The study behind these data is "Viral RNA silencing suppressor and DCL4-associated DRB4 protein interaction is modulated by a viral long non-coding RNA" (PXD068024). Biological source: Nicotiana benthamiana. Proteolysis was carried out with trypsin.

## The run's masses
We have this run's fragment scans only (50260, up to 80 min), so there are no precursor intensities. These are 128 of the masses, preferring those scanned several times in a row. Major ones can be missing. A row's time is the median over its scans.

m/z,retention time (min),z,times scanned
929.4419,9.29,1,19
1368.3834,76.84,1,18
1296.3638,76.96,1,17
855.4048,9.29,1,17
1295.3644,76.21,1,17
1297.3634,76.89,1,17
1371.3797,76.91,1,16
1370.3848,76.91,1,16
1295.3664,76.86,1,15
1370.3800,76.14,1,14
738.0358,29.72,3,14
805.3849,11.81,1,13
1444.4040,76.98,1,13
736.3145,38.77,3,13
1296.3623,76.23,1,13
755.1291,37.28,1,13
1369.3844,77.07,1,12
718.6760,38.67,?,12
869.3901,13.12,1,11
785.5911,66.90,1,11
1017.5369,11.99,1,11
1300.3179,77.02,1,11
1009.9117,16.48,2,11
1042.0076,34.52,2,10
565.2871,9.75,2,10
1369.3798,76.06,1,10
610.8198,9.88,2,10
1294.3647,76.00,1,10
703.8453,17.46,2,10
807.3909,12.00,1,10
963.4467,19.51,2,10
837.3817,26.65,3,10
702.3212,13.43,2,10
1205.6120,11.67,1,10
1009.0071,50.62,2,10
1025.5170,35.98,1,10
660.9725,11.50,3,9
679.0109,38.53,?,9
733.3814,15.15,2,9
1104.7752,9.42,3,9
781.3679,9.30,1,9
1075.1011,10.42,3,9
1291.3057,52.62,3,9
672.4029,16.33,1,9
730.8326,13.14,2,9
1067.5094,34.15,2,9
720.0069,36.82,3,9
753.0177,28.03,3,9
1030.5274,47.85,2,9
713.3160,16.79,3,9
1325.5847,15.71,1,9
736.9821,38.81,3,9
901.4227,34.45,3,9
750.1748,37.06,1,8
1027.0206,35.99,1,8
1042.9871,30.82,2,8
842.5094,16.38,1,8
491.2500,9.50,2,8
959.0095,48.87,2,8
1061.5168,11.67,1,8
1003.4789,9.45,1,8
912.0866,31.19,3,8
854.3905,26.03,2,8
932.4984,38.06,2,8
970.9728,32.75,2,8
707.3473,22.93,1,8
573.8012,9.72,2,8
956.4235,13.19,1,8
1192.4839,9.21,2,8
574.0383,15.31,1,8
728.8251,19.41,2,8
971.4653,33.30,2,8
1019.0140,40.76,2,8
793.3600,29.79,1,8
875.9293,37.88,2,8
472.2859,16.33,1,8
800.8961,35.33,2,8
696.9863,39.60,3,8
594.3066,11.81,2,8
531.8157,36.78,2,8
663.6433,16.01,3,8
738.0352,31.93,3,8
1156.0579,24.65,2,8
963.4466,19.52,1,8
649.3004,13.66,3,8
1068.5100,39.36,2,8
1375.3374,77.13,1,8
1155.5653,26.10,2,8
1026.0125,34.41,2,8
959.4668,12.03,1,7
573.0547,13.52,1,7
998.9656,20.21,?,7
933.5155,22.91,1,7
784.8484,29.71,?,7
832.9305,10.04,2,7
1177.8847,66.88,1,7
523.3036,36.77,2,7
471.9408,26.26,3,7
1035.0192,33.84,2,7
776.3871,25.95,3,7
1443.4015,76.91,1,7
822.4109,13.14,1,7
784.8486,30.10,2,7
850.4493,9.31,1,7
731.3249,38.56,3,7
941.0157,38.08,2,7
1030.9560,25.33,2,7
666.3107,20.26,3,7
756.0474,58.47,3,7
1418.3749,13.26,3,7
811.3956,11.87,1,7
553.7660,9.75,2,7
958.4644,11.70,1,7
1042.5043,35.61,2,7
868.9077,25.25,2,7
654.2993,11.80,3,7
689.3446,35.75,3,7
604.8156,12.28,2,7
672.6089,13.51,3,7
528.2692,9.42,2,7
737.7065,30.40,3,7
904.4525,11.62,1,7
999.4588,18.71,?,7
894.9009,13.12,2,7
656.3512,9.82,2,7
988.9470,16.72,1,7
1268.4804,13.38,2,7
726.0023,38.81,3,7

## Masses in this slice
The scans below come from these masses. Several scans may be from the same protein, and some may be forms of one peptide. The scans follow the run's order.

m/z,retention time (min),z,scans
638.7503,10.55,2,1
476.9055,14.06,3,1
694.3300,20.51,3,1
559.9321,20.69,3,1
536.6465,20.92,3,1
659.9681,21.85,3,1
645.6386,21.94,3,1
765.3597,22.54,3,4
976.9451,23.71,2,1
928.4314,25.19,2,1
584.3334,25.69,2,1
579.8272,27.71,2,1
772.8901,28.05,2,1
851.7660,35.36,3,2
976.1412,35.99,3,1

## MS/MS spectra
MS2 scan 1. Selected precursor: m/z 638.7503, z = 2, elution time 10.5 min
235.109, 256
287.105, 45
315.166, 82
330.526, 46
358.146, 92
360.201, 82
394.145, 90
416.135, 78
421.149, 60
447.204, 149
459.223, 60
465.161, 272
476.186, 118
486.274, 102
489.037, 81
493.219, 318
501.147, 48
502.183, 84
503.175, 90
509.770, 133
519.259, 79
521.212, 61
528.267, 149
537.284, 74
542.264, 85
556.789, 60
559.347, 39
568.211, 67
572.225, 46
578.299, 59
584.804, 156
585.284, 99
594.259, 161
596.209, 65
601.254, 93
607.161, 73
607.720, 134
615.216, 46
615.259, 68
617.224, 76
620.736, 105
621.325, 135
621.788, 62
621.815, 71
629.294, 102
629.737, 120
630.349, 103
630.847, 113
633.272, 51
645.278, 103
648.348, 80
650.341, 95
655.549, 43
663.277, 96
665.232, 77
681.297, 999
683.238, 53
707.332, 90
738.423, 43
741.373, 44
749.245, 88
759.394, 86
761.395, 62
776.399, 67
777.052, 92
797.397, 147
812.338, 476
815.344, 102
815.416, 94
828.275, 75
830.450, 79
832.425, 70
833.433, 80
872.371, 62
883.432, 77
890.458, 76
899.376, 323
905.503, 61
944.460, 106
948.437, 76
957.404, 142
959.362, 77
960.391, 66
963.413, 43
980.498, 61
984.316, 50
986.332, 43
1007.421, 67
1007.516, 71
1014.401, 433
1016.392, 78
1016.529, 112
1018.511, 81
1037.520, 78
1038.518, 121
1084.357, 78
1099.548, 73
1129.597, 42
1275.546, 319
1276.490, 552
Assignment: FDDSMSTGC(+57.02)TR [0.99]
Source protein: Fructokinase-like protein 1 (D9IWN9, Nicotiana benthamiana)
Explained peaks: 235.109 a2+, 465.161 b4+, 476.186 y4-NH3+, 493.219 y4+, 568.211 a5+, 594.259 y5+, 596.209 b5+, 629.737 p-H2O++, 663.277 y6-H2O+, 665.232 b6-H2O+, 681.297 y6+, 683.238 b6+, 812.338 y7+, 899.376 y8+, 1014.401 y9+, 1084.357 b10-H2O+, 1276.490 p+

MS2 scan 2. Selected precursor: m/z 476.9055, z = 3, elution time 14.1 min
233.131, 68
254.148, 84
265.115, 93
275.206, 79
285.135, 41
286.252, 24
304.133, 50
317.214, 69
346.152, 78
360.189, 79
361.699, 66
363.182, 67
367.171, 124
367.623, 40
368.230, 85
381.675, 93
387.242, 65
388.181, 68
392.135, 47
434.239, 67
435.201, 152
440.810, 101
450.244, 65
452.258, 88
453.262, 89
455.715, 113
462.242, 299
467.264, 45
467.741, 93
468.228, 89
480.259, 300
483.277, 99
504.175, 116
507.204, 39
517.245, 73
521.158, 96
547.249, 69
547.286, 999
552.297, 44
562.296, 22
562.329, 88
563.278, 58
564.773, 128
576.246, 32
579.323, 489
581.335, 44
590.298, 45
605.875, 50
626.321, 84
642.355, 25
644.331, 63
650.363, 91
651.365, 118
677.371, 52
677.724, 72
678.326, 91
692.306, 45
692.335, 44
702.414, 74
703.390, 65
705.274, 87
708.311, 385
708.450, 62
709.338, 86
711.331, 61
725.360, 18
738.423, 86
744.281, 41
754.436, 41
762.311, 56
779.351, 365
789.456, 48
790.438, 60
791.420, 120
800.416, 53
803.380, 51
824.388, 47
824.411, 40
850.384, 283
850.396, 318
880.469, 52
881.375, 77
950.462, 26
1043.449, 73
Assignment: HAASIVAAC(+57.02)IC(+57.02)QK [0.99]
Source protein: Methylcrotonoyl-CoA carboxylase subunit alpha, mitochondrial (LOC104216169, A0A1U7VDQ2, Nicotiana sylvestris)
Explained peaks: 346.152 y5-NH3++, 367.171 b4+, 435.201 y3+, 452.258 a5+, 462.242 b5-H2O+, 480.259 b5+, 579.323 b6+, 650.363 b7+, 703.390 b8-H2O+, 708.311 y5+, 779.351 y6+, 850.396 y7+

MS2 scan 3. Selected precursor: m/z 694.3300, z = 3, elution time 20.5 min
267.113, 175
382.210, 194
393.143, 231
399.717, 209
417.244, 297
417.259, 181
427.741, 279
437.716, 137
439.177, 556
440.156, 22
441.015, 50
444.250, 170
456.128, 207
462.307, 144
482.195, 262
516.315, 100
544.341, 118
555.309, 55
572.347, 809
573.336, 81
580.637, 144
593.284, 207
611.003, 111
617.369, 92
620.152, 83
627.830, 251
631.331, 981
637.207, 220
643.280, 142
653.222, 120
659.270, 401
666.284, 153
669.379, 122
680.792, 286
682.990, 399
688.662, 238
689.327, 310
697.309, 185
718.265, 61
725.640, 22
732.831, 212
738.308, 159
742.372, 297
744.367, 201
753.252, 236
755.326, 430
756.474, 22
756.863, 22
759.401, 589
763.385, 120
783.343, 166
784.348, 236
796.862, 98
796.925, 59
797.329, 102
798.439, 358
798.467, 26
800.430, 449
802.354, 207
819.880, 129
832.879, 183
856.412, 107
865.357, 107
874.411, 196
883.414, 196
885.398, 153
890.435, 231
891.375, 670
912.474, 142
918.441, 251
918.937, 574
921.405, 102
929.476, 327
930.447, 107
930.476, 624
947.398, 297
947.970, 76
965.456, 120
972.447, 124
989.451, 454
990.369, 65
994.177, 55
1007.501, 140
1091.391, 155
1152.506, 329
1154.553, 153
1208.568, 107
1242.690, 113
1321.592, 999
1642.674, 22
Assignment: KLTTQPEMYDDQDVLER [0.99]
Source protein: Fructokinase-like protein 1 (D9IWN9, Nicotiana benthamiana)
Explained peaks: 399.717 b7++, 417.244 y3+, 437.716 y7++, 516.315 y4+, 544.341 a5+, 555.309 b5-NH3+, 572.347 b5+, 631.331 y5+, 688.662 p-NH3+++, 742.372 y6-NH3+, 755.326 y12++, 759.401 y6+, 783.343 b13++, 798.439 b7+, 832.879 b14++, 856.412 y7-H2O+, 874.411 y7+, 929.476 b8+, 989.451 y8+, 1152.506 y9+

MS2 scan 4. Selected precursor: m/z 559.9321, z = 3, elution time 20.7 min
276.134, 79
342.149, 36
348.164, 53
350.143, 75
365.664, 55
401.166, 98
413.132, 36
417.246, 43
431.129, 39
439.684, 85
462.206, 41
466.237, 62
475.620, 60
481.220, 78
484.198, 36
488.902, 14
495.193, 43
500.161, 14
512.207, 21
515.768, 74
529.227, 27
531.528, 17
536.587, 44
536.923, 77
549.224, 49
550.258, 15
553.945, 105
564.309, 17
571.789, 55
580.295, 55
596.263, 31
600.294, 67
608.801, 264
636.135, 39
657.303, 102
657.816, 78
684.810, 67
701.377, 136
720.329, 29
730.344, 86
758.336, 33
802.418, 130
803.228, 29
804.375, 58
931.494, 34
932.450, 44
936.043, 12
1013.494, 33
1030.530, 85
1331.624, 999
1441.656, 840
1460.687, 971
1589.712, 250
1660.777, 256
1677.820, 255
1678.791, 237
Assignment: AFQN(+0.98)GEVETHFIER [0.99]
Source protein: Methylcrotonoyl-CoA carboxylase subunit alpha, mitochondrial (LOC104216169, A0A1U7VDQ2, Nicotiana sylvestris)
Explained peaks: 276.134 internal FQ, 401.166 internal N(+0.98)GEV, 417.246 y3+, 462.206 b4+, 466.237 y7++, 515.768 y8++, 549.224 b10-NH3++, 564.309 y4+, 580.295 y9++, 600.294 y10-NH3++, 608.801 y10++, 657.303 y11-H2O++, 701.377 y5+, 730.344 y12++, 802.418 y6+, 1013.494 y8-NH3+, 1030.530 y8+, 1331.624 y11+, 1441.656 y12-H2O+, 1589.712 y13-NH3+

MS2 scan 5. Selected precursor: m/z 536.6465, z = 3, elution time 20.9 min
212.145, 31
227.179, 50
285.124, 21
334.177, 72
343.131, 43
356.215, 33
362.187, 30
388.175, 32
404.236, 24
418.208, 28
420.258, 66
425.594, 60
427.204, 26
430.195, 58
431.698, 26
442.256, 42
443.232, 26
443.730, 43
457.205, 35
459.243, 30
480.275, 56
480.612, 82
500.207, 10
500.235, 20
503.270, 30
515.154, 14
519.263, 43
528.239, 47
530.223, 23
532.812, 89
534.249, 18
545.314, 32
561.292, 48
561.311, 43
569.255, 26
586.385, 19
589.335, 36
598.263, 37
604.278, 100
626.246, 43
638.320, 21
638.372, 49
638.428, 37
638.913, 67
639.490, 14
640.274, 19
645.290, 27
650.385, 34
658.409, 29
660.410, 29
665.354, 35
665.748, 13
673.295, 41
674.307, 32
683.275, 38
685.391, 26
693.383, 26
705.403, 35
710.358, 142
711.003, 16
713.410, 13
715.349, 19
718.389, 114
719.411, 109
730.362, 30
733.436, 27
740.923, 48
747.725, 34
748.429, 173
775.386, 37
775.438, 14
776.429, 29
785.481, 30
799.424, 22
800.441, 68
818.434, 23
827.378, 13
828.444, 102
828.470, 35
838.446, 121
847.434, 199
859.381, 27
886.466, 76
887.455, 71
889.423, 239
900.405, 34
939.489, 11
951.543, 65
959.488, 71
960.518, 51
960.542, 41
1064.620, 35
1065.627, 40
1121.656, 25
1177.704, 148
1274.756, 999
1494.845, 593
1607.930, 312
Assignment: IGYPILIKPTHGGGGK [0.99]
Source protein: Methylcrotonoyl-CoA carboxylase subunit alpha, mitochondrial (LOC104216169, A0A1U7VDQ2, Nicotiana sylvestris)
Explained peaks: 334.177 b3+, 532.812 y11++, 710.358 y8+, 719.411 y14++, 838.446 y9+, 951.543 y10+, 1064.620 y11+, 1065.627 y11+ isotope, 1177.704 y12+, 1274.756 y13+, 1494.845 y15+, 1607.930 p+

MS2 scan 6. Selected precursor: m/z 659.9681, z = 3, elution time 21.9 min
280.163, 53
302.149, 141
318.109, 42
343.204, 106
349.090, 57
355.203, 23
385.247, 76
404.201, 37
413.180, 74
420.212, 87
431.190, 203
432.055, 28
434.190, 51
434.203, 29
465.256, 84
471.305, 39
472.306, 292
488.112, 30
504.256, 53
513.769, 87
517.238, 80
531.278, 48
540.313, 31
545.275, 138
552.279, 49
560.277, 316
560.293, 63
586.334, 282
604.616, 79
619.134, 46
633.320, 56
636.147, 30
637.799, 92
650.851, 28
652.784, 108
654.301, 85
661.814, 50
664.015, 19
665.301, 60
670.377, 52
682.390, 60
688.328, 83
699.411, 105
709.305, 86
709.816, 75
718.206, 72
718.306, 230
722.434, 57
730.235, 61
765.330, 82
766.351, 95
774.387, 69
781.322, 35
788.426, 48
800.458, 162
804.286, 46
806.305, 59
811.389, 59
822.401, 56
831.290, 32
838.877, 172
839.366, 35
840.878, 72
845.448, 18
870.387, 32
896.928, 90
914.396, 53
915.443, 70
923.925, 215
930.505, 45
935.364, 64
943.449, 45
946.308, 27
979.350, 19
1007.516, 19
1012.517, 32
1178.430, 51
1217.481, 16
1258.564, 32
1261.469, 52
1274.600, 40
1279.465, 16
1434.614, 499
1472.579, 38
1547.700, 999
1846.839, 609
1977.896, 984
Assignment: MGLEIC(+57.02)DDDETIDKPAR [0.99]
Source protein: Methylcrotonoyl-CoA carboxylase subunit alpha, mitochondrial (LOC104216169, A0A1U7VDQ2, Nicotiana sylvestris)
Explained peaks: 302.149 b3+, 343.204 y3+, 413.180 b4-H2O+, 431.190 b4+, 465.256 y8++, 471.305 y4+, 513.769 y9-H2O++, 586.334 y5+, 637.799 y11++, 654.301 p-NH3+++, 682.390 y6-NH3+, 699.411 y6+, 709.305 y12-NH3++, 800.458 y7+, 838.877 y14++, 923.925 y16++, 1178.430 b10+, 1261.469 b11-H2O+, 1274.600 y11+, 1279.465 b11+, 1434.614 y12+, 1547.700 y13+, 1846.839 y16+

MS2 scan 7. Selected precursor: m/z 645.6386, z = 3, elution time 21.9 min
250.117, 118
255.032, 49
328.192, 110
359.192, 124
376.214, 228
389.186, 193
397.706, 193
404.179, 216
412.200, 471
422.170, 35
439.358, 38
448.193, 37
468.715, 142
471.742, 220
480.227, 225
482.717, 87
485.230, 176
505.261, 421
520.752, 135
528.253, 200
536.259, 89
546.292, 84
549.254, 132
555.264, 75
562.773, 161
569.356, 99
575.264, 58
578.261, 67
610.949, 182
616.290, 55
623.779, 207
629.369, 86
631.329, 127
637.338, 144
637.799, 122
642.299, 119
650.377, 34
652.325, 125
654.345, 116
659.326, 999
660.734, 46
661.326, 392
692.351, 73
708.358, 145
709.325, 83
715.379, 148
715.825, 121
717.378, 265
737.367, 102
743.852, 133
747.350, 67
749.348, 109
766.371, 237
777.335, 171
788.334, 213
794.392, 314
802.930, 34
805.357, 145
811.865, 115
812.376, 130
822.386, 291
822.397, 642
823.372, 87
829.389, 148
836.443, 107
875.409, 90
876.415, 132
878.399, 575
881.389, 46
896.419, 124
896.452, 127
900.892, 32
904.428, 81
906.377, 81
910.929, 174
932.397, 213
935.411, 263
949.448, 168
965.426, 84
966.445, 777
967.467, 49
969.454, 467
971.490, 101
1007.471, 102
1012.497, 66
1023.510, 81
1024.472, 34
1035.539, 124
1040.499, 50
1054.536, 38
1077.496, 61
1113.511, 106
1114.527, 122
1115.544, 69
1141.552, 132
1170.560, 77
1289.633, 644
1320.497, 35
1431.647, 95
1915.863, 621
Assignment: NYRPQYFAENFEQTK [0.99]
Source protein: Fructokinase-like protein 1 (D9IWN9, Nicotiana benthamiana)
Explained peaks: 250.117 a2+, 359.192 y3-NH3+, 376.214 y3+, 485.230 b7++, 505.261 y4+, 520.752 b8++, 631.329 a5+, 642.299 b10++, 652.325 y5+, 659.326 b5+, 715.825 b11++, 749.348 y6-NH3+, 766.371 y6+, 794.392 a6+, 805.357 b6-NH3+, 822.386 b6+, 829.389 y13++, 878.399 y7-NH3+, 910.929 y14++, 966.445 y8+, 969.454 b7+, 1012.497 a8+, 1040.499 b8+, 1113.511 y9+

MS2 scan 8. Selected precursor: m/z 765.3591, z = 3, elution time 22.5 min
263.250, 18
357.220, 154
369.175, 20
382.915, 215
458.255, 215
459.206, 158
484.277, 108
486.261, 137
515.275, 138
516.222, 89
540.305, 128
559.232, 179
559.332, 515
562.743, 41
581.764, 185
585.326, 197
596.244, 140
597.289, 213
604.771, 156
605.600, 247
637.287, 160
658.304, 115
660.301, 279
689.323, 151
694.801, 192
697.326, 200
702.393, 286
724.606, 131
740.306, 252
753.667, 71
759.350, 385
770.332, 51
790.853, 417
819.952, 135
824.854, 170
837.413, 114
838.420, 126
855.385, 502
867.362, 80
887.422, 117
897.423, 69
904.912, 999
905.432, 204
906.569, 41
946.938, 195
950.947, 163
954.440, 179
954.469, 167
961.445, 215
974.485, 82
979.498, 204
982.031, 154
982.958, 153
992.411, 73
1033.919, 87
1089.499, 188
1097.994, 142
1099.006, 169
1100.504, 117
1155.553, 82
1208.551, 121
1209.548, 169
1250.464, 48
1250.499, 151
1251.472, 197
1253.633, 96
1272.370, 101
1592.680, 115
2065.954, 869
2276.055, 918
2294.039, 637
Assignment: VETGVVEGDTVSM(+15.99)HYDPMIAK [0.99]
Source protein: Methylcrotonoyl-CoA carboxylase subunit alpha, mitochondrial (LOC104216169, A0A1U7VDQ2, Nicotiana sylvestris)
Explained peaks: 369.175 b4-H2O+, 486.261 b5+, 559.332 y5+, 585.326 b6+, 604.771 y10++, 689.323 y19+++, 759.350 p-H2O+++, 790.853 y14++, 837.413 y7+, 855.385 y15++, 904.912 y16++, 954.440 y17++, 974.485 y8+, 982.958 y18++, 1089.499 y20-NH3++, 1097.994 y20++, 1155.553 b12-H2O+, 1208.551 y10+, 1209.548 y10+ isotope, 2065.954 y19+

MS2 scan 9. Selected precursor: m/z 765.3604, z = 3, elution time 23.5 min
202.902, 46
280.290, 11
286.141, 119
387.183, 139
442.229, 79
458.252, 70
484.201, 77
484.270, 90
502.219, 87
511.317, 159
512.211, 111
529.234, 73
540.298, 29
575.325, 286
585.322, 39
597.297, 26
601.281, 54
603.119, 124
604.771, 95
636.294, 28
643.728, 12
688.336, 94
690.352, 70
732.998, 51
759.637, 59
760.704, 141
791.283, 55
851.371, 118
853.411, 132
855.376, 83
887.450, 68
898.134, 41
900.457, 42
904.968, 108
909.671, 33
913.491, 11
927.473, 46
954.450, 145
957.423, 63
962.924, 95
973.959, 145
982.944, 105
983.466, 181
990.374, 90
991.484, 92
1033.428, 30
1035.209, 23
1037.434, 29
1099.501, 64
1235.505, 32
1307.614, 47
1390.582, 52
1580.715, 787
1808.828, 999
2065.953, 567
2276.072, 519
The same precursor as scan 8. A modification may sit on another residue here, which would move the fragments between the two sites. Recurring here: scan 8's b6+, y10++, y15++, y17++, y18++ and y19+.
Assignment: VETGVVEGDTVSMHYDPM(+15.99)IAK [0.99]
Source protein: Methylcrotonoyl-CoA carboxylase subunit alpha, mitochondrial (LOC104216169, A0A1U7VDQ2, Nicotiana sylvestris)
Explained peaks: 286.141 internal VEG, 387.183 b4+, 575.325 y5+, 585.322 b6+, 604.771 y10++, 690.352 y6+, 851.371 b16-H2O++, 853.411 y7+, 855.376 y15++, 954.450 y17++, 973.959 y18-H2O++, 982.944 y18++, 1307.614 y11+, 1580.715 y14+, 1808.828 y16+, 2065.953 y19+

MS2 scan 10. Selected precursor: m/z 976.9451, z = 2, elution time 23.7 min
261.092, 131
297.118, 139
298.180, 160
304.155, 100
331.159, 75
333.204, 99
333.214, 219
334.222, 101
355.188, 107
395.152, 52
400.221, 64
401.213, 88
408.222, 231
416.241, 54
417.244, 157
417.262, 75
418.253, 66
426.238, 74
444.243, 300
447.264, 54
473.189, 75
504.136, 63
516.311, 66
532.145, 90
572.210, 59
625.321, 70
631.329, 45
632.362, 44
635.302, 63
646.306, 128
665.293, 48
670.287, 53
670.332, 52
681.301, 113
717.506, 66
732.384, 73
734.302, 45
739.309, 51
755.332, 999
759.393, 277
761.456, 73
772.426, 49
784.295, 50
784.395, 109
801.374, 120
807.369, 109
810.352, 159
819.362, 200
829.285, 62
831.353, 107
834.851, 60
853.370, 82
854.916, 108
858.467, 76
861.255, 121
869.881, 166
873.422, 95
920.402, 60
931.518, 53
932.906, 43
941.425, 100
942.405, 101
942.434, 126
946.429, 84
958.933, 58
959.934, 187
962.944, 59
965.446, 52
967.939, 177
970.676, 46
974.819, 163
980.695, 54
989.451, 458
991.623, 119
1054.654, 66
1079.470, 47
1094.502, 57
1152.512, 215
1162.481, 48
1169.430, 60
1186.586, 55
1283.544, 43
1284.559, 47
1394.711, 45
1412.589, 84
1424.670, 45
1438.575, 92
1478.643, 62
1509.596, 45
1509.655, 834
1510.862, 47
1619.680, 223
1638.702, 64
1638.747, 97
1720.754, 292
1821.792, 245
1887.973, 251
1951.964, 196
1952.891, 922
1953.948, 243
Relative to scan 3, the neutral mass is about 128.09 Da lighter. Recurring here: that scan's y3+, y4+, y5+, y6+, y8+, y9+ and y12++. Shifted by that mass: that scan's b5+ to 444.243 (b4+ here), b7+ to 670.332 (b6+ here), b8+ to 801.374 (b7+ here).
Assignment: LTTQPEMYDDQDVLER [0.99]
Source protein: Fructokinase-like protein 1 (D9IWN9, Nicotiana benthamiana)
Explained peaks: 298.180 b3-H2O+, 304.155 y2+, 331.159 internal TTQ, 400.221 y3-NH3+, 417.244 y3+, 426.238 b4-H2O+, 444.243 b4+, 516.311 y4+, 631.329 y5+, 670.332 b6+, 755.332 y12++, 759.393 y6+, 801.374 b7+, 810.352 y13-H2O++, 819.362 y13++, 869.881 y14++, 920.402 y15++, 946.429 b8-H2O+, 967.939 p-H2O++, 989.451 y8+, 1079.470 b9+, 1152.512 y9+, 1283.544 y10+, 1412.589 y11+, 1509.655 y12+, 1619.680 y13-H2O+, 1720.754 y14-H2O+, 1821.792 y15-H2O+, 1952.891 p+

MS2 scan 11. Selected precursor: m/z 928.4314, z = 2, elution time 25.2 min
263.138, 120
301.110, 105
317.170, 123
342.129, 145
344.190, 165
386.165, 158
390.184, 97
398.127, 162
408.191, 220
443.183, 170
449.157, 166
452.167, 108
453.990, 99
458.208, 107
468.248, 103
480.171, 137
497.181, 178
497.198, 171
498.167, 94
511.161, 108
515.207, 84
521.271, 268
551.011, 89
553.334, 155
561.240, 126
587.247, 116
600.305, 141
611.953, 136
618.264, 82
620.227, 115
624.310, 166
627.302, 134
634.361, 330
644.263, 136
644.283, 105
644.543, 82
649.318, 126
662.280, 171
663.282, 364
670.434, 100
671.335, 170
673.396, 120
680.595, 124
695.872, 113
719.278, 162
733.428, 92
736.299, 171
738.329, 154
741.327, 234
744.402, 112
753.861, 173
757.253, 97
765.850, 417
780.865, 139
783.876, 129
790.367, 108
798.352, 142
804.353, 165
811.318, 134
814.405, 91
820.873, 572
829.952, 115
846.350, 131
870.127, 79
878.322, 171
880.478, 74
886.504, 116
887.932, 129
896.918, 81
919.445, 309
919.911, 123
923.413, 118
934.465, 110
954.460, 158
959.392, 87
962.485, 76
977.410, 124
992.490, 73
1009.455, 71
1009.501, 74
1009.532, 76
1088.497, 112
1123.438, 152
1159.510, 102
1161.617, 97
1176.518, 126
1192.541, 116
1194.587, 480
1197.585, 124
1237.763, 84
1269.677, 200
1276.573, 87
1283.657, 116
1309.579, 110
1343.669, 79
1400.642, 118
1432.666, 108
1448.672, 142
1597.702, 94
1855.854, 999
Assignment: VGNDEFGQEM(+15.99)VLLM(+15.99)NK [0.99]
Source protein: Fructokinase-like protein 1 (D9IWN9, Nicotiana benthamiana)
Explained peaks: 344.190 y3-CH4SO+, 386.165 b4+, 390.184 y3-H2O+, 408.191 y3+, 497.198 b5-H2O+, 515.207 b5+, 521.271 y4+, 634.361 y5+, 644.263 b6-H2O+, 662.280 b6+, 671.335 y11++, 733.428 y6+, 880.478 y7+, 919.911 p-NH3++, 992.490 y8-NH3+, 1009.501 y8+, 1123.438 b10+, 1194.587 y10+, 1448.672 b13+, 1855.854 p+

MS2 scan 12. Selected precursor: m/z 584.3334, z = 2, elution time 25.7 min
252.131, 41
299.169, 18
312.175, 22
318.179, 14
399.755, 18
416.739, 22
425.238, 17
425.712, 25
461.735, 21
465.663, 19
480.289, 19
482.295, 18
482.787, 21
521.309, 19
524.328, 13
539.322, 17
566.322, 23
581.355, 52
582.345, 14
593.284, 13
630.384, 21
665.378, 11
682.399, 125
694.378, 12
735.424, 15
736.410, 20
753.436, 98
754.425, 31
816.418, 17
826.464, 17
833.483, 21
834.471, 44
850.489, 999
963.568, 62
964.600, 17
Assignment: GFLPATGVLHR [0.99]
Source protein: Methylcrotonoyl-CoA carboxylase subunit alpha, mitochondrial (LOC104216169, A0A1U7VDQ2, Nicotiana sylvestris)
Explained peaks: 312.175 y2+, 318.179 b3+, 416.739 y8-H2O++, 482.295 y9++, 524.328 y4+, 539.322 internal PATGVL, 581.355 y5+, 665.378 y6-NH3+, 682.399 y6+, 735.424 y7-H2O+, 736.410 y7-NH3+, 753.436 y7+, 850.489 y8+, 963.568 y9+

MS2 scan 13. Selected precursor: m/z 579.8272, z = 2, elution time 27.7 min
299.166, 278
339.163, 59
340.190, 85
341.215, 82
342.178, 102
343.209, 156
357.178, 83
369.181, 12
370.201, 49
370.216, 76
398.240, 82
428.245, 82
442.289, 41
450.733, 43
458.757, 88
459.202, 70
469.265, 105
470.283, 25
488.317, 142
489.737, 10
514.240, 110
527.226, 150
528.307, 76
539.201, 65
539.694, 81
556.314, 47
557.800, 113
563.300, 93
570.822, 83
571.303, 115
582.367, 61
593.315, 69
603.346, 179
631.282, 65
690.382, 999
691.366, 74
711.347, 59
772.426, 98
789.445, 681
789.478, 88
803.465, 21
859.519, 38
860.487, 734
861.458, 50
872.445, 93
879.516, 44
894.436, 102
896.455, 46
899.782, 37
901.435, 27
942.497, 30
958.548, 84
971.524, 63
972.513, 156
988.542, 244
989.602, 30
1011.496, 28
Assignment: GLQAVSDSLLR [0.99]
Source protein: Conserved oligomeric Golgi complex subunit 8 (LOC104230195, A0A1U7WMQ8, Nicotiana sylvestris)
Explained peaks: 299.166 b3+, 488.317 y4+, 556.314 b6+, 570.822 p-H2O++, 571.303 p-NH3++, 603.346 y5+, 690.382 y6+, 772.426 y7-NH3+, 789.445 y7+, 860.487 y8+, 971.524 y9-NH3+, 988.542 y9+

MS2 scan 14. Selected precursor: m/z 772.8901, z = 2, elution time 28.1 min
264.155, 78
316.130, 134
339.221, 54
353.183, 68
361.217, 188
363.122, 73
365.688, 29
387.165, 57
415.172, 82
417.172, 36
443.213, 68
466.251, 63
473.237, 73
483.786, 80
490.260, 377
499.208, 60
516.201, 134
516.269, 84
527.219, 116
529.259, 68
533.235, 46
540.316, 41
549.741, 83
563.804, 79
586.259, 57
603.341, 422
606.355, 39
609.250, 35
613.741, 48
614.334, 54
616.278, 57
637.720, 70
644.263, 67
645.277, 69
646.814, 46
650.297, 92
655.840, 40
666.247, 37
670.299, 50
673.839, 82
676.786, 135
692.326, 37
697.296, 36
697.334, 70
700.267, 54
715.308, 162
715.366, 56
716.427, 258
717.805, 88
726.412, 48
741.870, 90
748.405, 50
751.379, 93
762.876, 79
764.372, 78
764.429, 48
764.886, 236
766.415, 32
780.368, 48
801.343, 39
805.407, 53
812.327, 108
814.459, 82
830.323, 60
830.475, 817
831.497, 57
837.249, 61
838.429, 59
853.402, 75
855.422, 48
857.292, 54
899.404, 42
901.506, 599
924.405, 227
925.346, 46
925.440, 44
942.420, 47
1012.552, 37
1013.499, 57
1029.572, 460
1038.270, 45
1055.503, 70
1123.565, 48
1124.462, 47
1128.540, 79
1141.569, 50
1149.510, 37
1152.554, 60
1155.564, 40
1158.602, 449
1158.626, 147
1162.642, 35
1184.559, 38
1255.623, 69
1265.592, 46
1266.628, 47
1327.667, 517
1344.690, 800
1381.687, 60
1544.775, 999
Assignment: EAWEQANIIEVSR [0.99]
Source protein: Fructokinase-like protein 1 (D9IWN9, Nicotiana benthamiana)
Explained peaks: 316.130 internal WE, 361.217 y3+, 387.165 b3+, 473.237 y4-NH3+, 490.260 y4+, 516.201 b4+, 603.341 y5+, 644.263 b5+, 697.296 b6-H2O+, 715.308 b6+, 716.427 y6+, 764.372 p-NH3++, 812.327 b7-NH3+, 830.475 y7+, 901.506 y8+, 924.405 b8-H2O+, 942.420 b8+, 1012.552 y9-NH3+, 1029.572 y9+, 1055.503 b9+, 1141.569 y10-NH3+, 1158.602 y10+, 1184.559 b10+, 1265.592 b11-H2O+, 1327.667 y11-NH3+, 1344.690 y11+

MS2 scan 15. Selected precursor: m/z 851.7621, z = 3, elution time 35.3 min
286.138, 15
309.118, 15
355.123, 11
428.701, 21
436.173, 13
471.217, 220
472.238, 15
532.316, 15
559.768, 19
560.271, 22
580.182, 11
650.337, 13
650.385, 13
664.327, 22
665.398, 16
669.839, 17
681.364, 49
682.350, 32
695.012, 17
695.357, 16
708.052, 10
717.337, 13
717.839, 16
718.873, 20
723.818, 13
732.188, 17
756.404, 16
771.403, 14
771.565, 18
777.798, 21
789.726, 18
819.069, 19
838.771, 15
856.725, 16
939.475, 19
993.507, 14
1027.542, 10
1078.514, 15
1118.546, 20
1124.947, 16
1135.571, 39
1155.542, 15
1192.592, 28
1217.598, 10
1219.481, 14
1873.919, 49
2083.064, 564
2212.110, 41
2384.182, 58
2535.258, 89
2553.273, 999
Assignment: VANGEPLPLTQSEVPFSGHAFEAR [0.90]
Source protein: Methylcrotonoyl-CoA carboxylase subunit alpha, mitochondrial (LOC104216169, A0A1U7VDQ2, Nicotiana sylvestris)
Explained peaks: 428.701 y8-H2O++, 471.217 b5+, 559.768 y10++, 560.271 y10++ isotope, 650.385 internal PLPLTQ, 664.327 b7-NH3+, 681.364 b7+, 717.337 y13++, 717.839 y13++ isotope, 993.507 y18++, 1118.546 y10+, 1217.598 y11+, 2083.064 y19+, 2212.110 y20+, 2553.273 p+

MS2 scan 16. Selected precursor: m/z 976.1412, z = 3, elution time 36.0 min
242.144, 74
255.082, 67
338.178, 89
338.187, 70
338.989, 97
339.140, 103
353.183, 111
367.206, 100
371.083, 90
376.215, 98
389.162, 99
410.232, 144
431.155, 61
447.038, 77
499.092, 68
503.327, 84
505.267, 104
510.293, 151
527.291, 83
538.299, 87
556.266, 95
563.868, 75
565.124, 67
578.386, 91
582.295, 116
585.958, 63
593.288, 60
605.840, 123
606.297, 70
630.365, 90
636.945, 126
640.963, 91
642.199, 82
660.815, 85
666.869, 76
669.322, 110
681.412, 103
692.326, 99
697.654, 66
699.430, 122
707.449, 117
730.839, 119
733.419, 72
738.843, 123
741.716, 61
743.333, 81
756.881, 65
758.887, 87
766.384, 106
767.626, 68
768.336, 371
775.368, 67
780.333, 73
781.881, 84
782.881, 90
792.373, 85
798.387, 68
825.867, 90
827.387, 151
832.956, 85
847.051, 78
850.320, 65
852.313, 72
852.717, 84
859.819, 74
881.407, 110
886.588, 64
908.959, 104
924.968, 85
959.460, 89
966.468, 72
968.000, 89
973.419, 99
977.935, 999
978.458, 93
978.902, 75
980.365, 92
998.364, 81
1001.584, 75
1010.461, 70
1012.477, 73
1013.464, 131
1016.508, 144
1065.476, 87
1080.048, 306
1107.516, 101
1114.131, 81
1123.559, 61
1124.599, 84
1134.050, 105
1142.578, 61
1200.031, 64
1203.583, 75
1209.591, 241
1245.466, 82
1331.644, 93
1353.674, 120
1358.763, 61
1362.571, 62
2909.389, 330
Assignment: YLVETGESNSPGLEIQVTQLSNNDYR [0.90]
Source protein: Methylcrotonoyl-CoA carboxylase subunit alpha, mitochondrial (LOC104216169, A0A1U7VDQ2, Nicotiana sylvestris)
Explained peaks: 338.178 y2+, 505.267 b4+, 660.815 y11-NH3++, 669.322 y11++, 768.336 y6+, 781.881 y13-NH3++, 792.373 b7+, 881.407 y7+, 1123.559 y20-H2O++, 1209.591 y10+

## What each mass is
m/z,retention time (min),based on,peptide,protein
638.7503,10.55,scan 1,FDDSMSTGC(+57.02)TR,Fructokinase-like protein 1 (D9IWN9)
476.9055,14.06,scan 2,HAASIVAAC(+57.02)IC(+57.02)QK,"Methylcrotonoyl-CoA carboxylase subunit alpha, mitochondrial (A0A1U7VDQ2)"
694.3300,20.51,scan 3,KLTTQPEMYDDQDVLER,Fructokinase-like protein 1 (D9IWN9)
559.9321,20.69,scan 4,AFQN(+0.98)GEVETHFIER,"Methylcrotonoyl-CoA carboxylase subunit alpha, mitochondrial (A0A1U7VDQ2)"
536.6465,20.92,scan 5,IGYPILIKPTHGGGGK,"Methylcrotonoyl-CoA carboxylase subunit alpha, mitochondrial (A0A1U7VDQ2)"
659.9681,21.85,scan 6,MGLEIC(+57.02)DDDETIDKPAR,"Methylcrotonoyl-CoA carboxylase subunit alpha, mitochondrial (A0A1U7VDQ2)"
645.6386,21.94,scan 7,NYRPQYFAENFEQTK,Fructokinase-like protein 1 (D9IWN9)
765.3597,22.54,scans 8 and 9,VETGVVEGDTVSM(+15.99)HYDPMIAK,"Methylcrotonoyl-CoA carboxylase subunit alpha, mitochondrial (A0A1U7VDQ2)"
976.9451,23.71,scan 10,LTTQPEMYDDQDVLER,Fructokinase-like protein 1 (D9IWN9)
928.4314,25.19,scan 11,VGNDEFGQEM(+15.99)VLLM(+15.99)NK,Fructokinase-like protein 1 (D9IWN9)
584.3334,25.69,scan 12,GFLPATGVLHR,"Methylcrotonoyl-CoA carboxylase subunit alpha, mitochondrial (A0A1U7VDQ2)"
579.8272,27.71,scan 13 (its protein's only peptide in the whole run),GLQAVSDSLLR,Conserved oligomeric Golgi complex subunit 8 (A0A1U7WMQ8) (rests on one peptide)
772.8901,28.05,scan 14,EAWEQANIIEVSR,Fructokinase-like protein 1 (D9IWN9)
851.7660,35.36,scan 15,VANGEPLPLTQSEVPFSGHAFEAR,"Methylcrotonoyl-CoA carboxylase subunit alpha, mitochondrial (A0A1U7VDQ2)"
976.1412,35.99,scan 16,YLVETGESNSPGLEIQVTQLSNNDYR,"Methylcrotonoyl-CoA carboxylase subunit alpha, mitochondrial (A0A1U7VDQ2)"

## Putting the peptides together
- Scans 1, 3, 7, 10, 11 and 14: 6 peptides of Fructokinase-like protein 1 (D9IWN9, Nicotiana benthamiana). These scans cover residues 186-201, 211-221, 313-325, 342-356 and 429-445 of its 486 residues.
- Scans 2, 4, 5, 6, 8, 9, 12, 15 and 16: 8 peptides of Methylcrotonoyl-CoA carboxylase subunit alpha, mitochondrial (LOC104216169, A0A1U7VDQ2, Nicotiana sylvestris). These scans cover residues 188-203, 353-376, 385-395, 407-427, 469-482, 506-518, 578-603 and 641-657 of its 734 residues.